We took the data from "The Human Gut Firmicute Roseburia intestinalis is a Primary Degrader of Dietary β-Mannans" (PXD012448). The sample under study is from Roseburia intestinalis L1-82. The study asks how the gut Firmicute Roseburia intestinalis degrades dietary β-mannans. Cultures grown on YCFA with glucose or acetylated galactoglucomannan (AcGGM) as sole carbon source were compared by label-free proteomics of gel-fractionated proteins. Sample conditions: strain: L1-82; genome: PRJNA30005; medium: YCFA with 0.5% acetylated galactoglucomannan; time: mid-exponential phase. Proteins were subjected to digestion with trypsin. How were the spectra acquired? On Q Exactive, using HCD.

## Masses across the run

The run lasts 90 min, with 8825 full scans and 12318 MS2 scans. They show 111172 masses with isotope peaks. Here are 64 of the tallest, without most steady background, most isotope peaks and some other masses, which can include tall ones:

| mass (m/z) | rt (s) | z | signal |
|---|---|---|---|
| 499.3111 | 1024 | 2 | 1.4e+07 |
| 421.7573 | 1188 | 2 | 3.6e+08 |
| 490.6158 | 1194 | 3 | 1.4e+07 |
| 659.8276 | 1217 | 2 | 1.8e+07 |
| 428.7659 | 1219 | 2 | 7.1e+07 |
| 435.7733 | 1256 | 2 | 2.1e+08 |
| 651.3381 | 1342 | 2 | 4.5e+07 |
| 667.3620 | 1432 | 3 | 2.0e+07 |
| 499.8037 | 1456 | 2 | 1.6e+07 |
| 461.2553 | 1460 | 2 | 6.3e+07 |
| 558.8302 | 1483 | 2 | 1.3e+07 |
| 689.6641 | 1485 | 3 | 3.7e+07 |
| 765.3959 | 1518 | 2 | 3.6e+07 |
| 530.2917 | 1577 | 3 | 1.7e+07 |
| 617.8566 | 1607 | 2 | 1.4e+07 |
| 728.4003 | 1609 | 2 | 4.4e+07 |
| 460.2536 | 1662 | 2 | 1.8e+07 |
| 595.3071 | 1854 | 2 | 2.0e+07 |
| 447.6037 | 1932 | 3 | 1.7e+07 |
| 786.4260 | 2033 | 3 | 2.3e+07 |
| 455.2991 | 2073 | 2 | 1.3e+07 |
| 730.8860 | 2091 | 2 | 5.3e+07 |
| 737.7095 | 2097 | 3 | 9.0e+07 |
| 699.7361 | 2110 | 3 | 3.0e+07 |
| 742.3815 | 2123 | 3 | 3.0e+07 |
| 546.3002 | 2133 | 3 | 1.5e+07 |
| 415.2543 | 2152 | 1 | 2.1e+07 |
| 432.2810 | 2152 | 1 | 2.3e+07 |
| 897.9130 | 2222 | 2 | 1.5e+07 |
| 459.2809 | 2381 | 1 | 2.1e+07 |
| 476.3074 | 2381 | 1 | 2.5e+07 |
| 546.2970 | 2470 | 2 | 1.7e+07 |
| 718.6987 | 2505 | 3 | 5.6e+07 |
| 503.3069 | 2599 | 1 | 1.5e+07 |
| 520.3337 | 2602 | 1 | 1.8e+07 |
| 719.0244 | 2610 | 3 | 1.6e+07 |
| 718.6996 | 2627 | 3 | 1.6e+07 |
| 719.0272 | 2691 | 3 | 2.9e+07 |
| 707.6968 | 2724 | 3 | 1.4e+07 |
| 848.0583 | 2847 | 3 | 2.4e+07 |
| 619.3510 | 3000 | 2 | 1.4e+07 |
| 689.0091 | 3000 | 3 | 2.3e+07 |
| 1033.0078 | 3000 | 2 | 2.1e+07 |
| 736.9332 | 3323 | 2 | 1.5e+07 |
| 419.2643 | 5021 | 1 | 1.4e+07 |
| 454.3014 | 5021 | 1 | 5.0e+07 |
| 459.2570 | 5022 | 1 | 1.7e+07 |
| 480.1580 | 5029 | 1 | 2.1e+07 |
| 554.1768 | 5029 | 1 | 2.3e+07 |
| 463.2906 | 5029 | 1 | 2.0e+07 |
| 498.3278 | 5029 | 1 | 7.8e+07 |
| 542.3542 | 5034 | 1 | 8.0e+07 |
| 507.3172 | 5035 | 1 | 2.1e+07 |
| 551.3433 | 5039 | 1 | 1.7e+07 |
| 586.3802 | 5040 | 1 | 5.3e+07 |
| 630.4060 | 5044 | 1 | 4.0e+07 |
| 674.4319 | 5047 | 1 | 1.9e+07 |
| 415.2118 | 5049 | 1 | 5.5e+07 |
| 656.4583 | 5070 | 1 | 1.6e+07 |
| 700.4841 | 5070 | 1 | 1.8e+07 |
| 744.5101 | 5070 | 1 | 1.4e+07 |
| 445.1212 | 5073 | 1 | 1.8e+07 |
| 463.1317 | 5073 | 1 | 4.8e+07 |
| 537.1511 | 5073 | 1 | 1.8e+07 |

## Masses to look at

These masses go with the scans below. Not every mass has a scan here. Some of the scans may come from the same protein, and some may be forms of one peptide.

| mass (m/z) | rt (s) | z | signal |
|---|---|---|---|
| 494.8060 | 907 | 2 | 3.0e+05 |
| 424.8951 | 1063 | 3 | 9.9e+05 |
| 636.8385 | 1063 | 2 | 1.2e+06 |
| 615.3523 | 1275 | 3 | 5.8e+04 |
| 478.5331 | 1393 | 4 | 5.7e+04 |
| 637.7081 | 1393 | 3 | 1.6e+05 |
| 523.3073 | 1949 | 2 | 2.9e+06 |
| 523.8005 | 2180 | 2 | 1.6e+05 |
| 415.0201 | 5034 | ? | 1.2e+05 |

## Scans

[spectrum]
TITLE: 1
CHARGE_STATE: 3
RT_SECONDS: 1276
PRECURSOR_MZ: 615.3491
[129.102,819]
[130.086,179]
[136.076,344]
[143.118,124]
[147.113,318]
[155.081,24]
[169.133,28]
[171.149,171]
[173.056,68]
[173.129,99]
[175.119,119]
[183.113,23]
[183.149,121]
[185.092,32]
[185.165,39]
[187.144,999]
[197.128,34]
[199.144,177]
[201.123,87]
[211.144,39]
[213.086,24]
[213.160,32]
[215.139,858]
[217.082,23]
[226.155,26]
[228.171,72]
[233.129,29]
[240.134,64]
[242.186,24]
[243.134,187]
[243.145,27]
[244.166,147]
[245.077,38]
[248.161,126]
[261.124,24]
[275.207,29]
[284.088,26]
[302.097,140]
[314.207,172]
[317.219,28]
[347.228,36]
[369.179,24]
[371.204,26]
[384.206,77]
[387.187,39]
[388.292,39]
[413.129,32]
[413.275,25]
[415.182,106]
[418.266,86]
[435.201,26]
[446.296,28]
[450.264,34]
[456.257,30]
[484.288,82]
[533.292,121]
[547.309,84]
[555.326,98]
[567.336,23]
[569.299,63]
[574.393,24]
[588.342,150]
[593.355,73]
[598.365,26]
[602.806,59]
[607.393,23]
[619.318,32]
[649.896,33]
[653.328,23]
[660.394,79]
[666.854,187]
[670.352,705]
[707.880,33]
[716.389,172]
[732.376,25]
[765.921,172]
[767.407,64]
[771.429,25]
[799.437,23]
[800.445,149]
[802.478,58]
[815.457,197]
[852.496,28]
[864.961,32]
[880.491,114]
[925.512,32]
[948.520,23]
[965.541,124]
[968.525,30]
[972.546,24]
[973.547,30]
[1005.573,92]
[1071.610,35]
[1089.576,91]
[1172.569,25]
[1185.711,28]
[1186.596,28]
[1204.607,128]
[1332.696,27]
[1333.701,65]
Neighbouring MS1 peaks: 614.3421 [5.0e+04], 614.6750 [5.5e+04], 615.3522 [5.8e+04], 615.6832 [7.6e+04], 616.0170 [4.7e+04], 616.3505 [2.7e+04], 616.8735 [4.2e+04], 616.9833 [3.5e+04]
Interpreted peaks:
y1: 147.113
y3: 317.219
y4: 418.266
y5: 547.309
y6: 660.394
y10: 1089.576
y11: 1204.607
y11++: 602.806
y12: 1332.696
y12++: 666.854
y13++: 716.389
y14++: 765.921
y15++: 815.457
b2: 215.139
b3: 314.207
b4: 413.275
y1-H2O: 129.102
y1-NH3: 130.086
y2-H2O: 242.186
y4-NH3++: 201.123
y8-H2O++: 450.264
y11-H2O: 1186.596
y13-NH3++: 707.880
b2-H2O: 197.128
a2: 187.144
int(GDE-H2O): 284.088
int(GDE): 302.097
Putative IDs:
1. TLVVVKDGDEKIETGLK (0.99)
From: Bacterial transferase hexapeptide repeat protein (ROSINTL182_08665, C7GFF8)

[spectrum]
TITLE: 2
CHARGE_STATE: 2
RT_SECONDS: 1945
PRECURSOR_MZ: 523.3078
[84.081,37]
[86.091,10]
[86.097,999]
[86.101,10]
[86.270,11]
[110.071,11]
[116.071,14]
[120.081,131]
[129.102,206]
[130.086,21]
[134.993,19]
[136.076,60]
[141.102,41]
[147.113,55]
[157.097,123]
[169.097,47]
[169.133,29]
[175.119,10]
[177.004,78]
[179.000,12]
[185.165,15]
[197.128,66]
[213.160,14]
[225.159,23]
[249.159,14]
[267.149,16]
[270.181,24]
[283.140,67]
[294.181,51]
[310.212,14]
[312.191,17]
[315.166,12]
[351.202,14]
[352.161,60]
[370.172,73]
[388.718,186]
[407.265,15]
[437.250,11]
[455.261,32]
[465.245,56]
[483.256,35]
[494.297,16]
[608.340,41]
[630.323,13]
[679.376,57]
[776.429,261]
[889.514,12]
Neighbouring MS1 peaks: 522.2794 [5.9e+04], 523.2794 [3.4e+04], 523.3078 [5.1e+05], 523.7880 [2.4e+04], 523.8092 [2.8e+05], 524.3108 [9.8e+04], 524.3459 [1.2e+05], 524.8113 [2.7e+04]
Interpreted peaks:
y1: 147.113
y2: 294.181
y3: 407.265
y4: 494.297
y5: 608.340
y6: 679.376
y7: 776.429
y7++: 388.718
y8: 889.514
b2: 157.097
b3: 270.181
y1-NH3: 130.086
a2: 129.102
int(PA-CO): 141.102
int(PA): 169.097
int(VI-CO): 185.165
int(VI): 213.160
int(PAN): 283.140
int(VIP): 310.212
int(NSI): 315.166
int(PANS): 370.172
int(PANSI): 483.256
int(PANSIF): 630.323
imm K-NH3: 84.081
imm L/I: 86.097
imm F: 120.081
Putative IDs:
1. GVIPANSIFK (0.99)
From: Bacterial transferase hexapeptide repeat protein (ROSINTL182_08665, C7GFF8)

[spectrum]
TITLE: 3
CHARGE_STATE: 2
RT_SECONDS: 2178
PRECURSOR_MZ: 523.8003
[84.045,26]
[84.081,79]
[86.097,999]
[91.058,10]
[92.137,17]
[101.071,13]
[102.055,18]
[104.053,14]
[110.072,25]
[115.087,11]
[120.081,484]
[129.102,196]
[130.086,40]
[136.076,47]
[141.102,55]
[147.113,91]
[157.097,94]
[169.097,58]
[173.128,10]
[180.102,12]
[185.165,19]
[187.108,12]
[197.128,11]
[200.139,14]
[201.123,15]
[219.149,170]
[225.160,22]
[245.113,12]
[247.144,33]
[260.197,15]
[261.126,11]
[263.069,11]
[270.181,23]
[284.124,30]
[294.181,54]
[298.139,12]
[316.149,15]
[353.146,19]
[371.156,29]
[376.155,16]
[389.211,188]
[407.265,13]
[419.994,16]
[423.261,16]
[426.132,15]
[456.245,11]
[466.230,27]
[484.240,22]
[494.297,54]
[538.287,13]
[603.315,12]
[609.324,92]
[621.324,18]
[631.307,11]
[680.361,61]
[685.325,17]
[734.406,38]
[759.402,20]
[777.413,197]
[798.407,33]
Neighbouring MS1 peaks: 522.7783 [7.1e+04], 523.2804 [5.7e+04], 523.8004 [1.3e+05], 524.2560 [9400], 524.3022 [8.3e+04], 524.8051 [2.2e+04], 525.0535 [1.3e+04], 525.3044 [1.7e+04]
Against scan 2, the neutral mass is about 0.98 Da heavier. Recurring here: scan 2's b2, b3, y1, y2, y3 and y4. Shifted by that mass, divided by the ion's charge: scan 2's y5 to 609.324, y6 to 680.361, y7 to 777.413, y7++ to 389.211.
Interpreted peaks:
y1: 147.113
y2: 294.181
y3: 407.265
y4: 494.297
y5: 609.324
y6: 680.361
y7: 777.413
y7++: 389.211
b2: 157.097
b3: 270.181
y1-NH3: 130.086
y7-H2O: 759.402
a2: 129.102
int(PA-CO): 141.102
int(PA): 169.097
int(SI-CO): 173.128
int(SI): 201.123
int(PAN[Deamidated]): 284.124
int(N[Deamidated]SI-H2O): 298.139
int(N[Deamidated]SI): 316.149
int(PAN[Deamidated]S): 371.156
int(PAN[Deamidated]SI): 484.240
int(PAN[Deamidated]SIF): 631.307
imm K-NH3: 84.081
imm L/I: 86.097
imm F: 120.081
Putative IDs:
1. GVIPAN[Deamidated]SIFK (0.99)
From: Bacterial transferase hexapeptide repeat protein (ROSINTL182_08665, C7GFF8)

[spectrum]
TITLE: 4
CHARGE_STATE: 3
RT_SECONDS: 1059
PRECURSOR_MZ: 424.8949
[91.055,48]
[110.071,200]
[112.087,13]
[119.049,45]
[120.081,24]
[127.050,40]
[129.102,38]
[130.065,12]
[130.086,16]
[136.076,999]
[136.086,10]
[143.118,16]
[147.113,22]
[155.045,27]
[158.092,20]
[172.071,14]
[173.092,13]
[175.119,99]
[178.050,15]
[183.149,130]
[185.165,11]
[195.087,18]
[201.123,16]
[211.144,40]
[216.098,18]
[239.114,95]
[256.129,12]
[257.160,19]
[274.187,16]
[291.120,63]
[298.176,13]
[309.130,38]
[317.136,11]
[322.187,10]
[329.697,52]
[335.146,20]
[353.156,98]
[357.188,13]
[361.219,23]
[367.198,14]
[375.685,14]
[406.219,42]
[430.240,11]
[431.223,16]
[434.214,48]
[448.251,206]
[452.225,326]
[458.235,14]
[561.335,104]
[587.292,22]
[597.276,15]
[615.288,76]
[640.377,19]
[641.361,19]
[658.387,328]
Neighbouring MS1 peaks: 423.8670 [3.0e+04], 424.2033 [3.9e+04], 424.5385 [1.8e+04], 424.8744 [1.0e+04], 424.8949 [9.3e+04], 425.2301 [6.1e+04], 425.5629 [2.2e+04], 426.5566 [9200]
Interpreted peaks:
y1: 175.119
y2: 274.187
y3: 361.219
y4: 448.251
y5: 561.335
y6: 658.387
y6++: 329.697
b2: 239.114
b3: 353.156
b4: 452.225
b5: 615.288
y1-NH3: 158.092
y2-NH3: 257.160
y4-H2O: 430.240
y4-NH3: 431.223
y6-H2O: 640.377
y6-NH3: 641.361
b3-H2O: 335.146
b4-H2O: 434.214
b5-H2O: 597.276
a5: 587.292
int(PL-CO): 183.149
int(LS): 201.123
int(PL): 211.144
int(TN): 216.098
int(PLS): 298.176
imm H: 110.071
imm R-NH3: 112.087
imm Y: 136.076
Putative IDs:
1. HTNVYPLSSVR (0.99)
From: Bacterial transferase hexapeptide repeat protein (ROSINTL182_08665, C7GFF8)

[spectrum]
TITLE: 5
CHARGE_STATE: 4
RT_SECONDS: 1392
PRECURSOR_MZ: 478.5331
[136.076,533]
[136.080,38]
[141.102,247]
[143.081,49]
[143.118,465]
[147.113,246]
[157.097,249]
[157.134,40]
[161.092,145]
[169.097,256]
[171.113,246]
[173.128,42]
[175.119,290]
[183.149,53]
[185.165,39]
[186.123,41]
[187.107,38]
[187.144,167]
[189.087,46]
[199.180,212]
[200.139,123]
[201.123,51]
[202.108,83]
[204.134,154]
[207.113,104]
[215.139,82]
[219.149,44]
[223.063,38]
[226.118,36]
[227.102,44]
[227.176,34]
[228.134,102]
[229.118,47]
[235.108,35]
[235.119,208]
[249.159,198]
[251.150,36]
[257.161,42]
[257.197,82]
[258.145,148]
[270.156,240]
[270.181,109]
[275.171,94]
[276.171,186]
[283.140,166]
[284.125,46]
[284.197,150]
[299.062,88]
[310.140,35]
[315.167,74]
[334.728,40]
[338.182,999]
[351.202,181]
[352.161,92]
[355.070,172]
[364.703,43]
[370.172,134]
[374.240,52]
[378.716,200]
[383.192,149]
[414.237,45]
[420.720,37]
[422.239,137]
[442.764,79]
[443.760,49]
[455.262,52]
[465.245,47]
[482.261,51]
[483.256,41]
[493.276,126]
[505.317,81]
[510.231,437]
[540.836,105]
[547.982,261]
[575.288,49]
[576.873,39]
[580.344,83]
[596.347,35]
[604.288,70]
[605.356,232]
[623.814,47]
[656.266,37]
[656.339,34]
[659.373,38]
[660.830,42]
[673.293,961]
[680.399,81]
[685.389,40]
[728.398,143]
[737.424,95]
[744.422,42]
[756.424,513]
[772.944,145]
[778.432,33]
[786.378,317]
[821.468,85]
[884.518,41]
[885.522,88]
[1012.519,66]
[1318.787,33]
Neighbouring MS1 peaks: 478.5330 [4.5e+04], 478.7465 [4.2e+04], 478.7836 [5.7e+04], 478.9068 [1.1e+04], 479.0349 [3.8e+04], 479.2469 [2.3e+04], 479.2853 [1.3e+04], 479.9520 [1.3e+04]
Relative to scan 2, this peptide measures about 865.50 Da heavier. The peaks in common include scan 2's b2, b3 and y1. Shifted by that mass, divided by the ion's charge: scan 2's y7++ to 821.468 (y15++ here).
Interpreted peaks:
y1: 147.113
y2: 275.171
y3: 374.240
y6: 659.373
y7: 756.424
y7++: 378.716
y8: 884.518
y8++: 442.764
y10++: 580.344
y12++: 680.399
y13++: 737.424
y14++: 772.944
y15++: 821.468
y15+++: 547.982
b2: 157.097
b3: 270.181
y2-H2O: 257.161
y2-NH3: 258.145
Putative IDs:
1. GVIPANSIFKKPGEVVQK (0.99)
From: Bacterial transferase hexapeptide repeat protein (ROSINTL182_08665, C7GFF8)

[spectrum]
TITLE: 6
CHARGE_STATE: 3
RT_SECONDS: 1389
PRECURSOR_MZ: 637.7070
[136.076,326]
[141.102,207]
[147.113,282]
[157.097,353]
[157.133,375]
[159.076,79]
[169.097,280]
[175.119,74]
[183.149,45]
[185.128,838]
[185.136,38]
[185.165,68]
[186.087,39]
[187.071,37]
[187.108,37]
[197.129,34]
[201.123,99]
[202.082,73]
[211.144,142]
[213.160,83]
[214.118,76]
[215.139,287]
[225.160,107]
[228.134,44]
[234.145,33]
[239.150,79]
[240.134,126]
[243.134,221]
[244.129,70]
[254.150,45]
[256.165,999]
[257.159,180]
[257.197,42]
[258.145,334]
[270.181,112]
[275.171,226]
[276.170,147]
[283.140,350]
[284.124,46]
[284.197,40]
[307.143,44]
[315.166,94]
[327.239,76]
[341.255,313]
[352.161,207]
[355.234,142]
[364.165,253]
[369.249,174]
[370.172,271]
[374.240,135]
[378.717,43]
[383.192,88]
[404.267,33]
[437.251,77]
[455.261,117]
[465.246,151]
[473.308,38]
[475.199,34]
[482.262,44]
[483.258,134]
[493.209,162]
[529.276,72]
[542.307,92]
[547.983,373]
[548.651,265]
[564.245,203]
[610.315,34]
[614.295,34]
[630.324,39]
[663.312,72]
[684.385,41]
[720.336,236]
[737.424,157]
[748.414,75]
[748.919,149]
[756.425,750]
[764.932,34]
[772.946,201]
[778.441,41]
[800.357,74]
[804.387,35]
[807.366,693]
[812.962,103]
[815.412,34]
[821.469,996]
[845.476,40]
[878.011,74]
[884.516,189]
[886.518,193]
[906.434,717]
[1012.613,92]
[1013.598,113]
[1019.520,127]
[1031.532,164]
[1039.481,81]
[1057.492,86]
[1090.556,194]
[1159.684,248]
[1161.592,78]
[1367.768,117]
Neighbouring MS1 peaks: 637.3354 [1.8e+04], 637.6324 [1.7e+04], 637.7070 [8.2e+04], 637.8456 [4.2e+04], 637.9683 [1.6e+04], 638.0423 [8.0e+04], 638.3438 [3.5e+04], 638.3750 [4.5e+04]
The same neutral mass as scan 5, at another charge and at about the same time. Shared peaks include scan 5's y3, y7, y7++, y8, y13++, y14++, y15++ and y15+++.
Interpreted peaks:
y1: 147.113
y2: 275.171
y3: 374.240
y4: 473.308
y7: 756.425
y7++: 378.717
y8: 884.516
y9: 1012.613
y10: 1159.684
y13++: 737.424
y14++: 772.946
y15++: 821.469
y15+++: 547.983
y16++: 878.011
b2: 157.097
b3: 270.181
y2-H2O: 257.159
y2-NH3: 258.145
y15-NH3++: 812.962
int(PAN): 283.140
int(PGE): 284.124
int(NSI): 315.166
int(PANS): 370.172
int(PGEV): 383.192
int(FKK): 404.267
int(PGEVV): 482.262
int(PANSI): 483.258
int(PGEVVQ): 610.315
int(PANSIF): 630.324
Putative IDs:
1. GVIPANSIFKKPGEVVQK (0.99)
From: Bacterial transferase hexapeptide repeat protein (ROSINTL182_08665, C7GFF8)

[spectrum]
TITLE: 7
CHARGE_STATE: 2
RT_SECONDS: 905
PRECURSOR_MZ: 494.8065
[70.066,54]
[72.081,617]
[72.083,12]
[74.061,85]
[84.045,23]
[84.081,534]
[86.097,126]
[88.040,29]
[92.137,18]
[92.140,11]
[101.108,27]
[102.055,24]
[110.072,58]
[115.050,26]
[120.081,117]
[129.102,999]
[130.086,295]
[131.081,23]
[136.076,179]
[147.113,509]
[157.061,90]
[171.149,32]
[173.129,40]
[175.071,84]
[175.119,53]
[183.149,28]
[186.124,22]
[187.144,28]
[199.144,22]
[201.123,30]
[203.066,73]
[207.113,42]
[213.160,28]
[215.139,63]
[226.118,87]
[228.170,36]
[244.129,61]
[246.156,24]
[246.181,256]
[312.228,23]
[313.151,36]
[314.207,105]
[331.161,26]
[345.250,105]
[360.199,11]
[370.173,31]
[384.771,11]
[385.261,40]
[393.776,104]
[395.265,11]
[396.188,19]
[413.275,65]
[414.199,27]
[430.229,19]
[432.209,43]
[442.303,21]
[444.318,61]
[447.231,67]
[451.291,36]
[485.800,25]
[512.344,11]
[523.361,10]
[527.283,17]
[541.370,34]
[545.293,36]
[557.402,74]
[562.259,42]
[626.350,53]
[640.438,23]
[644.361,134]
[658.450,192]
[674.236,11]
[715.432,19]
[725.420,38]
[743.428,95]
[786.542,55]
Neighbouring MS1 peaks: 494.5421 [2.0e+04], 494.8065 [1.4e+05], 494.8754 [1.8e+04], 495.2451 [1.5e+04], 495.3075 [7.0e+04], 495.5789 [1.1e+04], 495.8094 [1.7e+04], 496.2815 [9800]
Interpreted peaks:
y1: 147.113
y2: 246.181
y3: 345.250
y4: 444.318
y5: 557.402
y6: 658.450
y7: 786.542
y7++: 393.776
y8++: 451.291
b2: 203.066
b3: 331.161
b4: 432.209
b5: 545.293
b6: 644.361
b7: 743.428
y1-H2O: 129.102
y1-NH3: 130.086
y2-H2O: 228.170
y6-H2O: 640.438
y7-H2O++: 384.771
y7-NH3++: 385.261
b3-H2O: 313.151
b4-H2O: 414.199
b5-H2O: 527.283
b6-H2O: 626.350
b7-H2O: 725.420
a2: 175.071
a7: 715.432
p-H2O++: 485.800
int(VV-CO): 171.149
int(TL-CO): 187.144
int(VV): 199.144
int(LV): 213.160
int(TL): 215.139
int(DK): 244.129
int(LVV): 312.228
int(TLV): 314.207
int(TLVV): 413.275
int(KTLV): 442.303
imm V: 72.081
imm T: 74.061
imm K-NH3: 84.081
imm L/I: 86.097
imm D: 88.040
imm K: 101.108
Putative IDs:
1. SDKTLVVVK (0.99)
From: Bacterial transferase hexapeptide repeat protein (ROSINTL182_08665, C7GFF8)

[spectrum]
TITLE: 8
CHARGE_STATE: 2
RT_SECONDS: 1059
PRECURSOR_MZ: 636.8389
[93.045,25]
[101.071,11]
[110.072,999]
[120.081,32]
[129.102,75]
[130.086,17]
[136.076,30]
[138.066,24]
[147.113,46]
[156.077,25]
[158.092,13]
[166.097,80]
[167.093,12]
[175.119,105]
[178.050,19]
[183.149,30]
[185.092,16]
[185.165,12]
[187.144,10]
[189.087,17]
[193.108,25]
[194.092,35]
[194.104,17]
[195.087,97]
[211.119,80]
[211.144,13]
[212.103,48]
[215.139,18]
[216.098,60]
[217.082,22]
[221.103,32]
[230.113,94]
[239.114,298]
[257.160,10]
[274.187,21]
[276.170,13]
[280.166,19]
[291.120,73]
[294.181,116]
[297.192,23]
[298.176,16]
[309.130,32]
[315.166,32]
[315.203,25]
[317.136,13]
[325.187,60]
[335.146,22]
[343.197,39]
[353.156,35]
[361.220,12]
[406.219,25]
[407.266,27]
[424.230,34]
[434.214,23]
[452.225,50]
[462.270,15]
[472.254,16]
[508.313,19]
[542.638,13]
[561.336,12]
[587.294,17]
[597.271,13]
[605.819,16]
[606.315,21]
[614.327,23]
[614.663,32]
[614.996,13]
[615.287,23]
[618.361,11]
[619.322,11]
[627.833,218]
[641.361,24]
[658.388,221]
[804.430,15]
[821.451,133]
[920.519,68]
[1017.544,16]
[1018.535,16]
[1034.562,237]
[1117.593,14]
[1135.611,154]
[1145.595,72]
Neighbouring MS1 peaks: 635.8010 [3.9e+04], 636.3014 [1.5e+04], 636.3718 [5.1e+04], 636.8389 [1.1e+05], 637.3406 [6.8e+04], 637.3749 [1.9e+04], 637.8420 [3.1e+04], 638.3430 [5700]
Same neutral mass as scan 4, at another charge and at about the same time. Recurring here: that scan's b3, b4, b5, y1, y2, y3, y5 and y6.
Interpreted peaks:
y1: 175.119
y2: 274.187
y3: 361.220
y5: 561.336
y6: 658.388
y7: 821.451
y8: 920.519
y9: 1034.562
y10: 1135.611
b2: 239.114
b3: 353.156
b4: 452.225
b5: 615.287
y1-NH3: 158.092
y2-NH3: 257.160
y6-NH3: 641.361
y7-NH3: 804.430
y9-NH3: 1017.544
y10-H2O: 1117.593
b2-H2O: 221.103
b3-H2O: 335.146
b4-H2O: 434.214
a2: 211.119
a4: 424.230
a5: 587.294
p-H2O++: 627.833
int(PL-CO): 183.149
int(PL): 211.144
int(TN): 216.098
int(PLS-H2O): 280.166
int(PLS): 298.176
int(TNV): 315.166
imm H: 110.072
imm Y: 136.076
Putative IDs:
1. HTNVYPLSSVR (0.99)
From: Bacterial transferase hexapeptide repeat protein (ROSINTL182_08665, C7GFF8)

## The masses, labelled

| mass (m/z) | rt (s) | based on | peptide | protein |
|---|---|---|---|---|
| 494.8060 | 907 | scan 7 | SDKTLVVVK | Bacterial transferase hexapeptide repeat protein (C7GFF8) |
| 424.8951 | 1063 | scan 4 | HTNVYPLSSVR | Bacterial transferase hexapeptide repeat protein (C7GFF8) |
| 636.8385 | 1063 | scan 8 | HTNVYPLSSVR | Bacterial transferase hexapeptide repeat protein (C7GFF8) |
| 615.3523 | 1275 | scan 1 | TLVVVKDGDEKIETGLK | Bacterial transferase hexapeptide repeat protein (C7GFF8) |
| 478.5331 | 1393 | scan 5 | GVIPANSIFKKPGEVVQK | Bacterial transferase hexapeptide repeat protein (C7GFF8) |
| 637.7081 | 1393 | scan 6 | GVIPANSIFKKPGEVVQK | Bacterial transferase hexapeptide repeat protein (C7GFF8) |
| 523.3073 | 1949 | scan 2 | GVIPANSIFK | Bacterial transferase hexapeptide repeat protein (C7GFF8) |
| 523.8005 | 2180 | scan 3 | GVIPAN[Deamidated]SIFK | Bacterial transferase hexapeptide repeat protein (C7GFF8) |
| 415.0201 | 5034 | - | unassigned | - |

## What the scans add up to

- Scans 1, 2, 3, 4, 5, 6, 7 and 8: 5 peptides of Bacterial transferase hexapeptide repeat protein (ROSINTL182_08665, C7GFF8). These scans cover residues 150-169 and 196-224 of its 227 residues.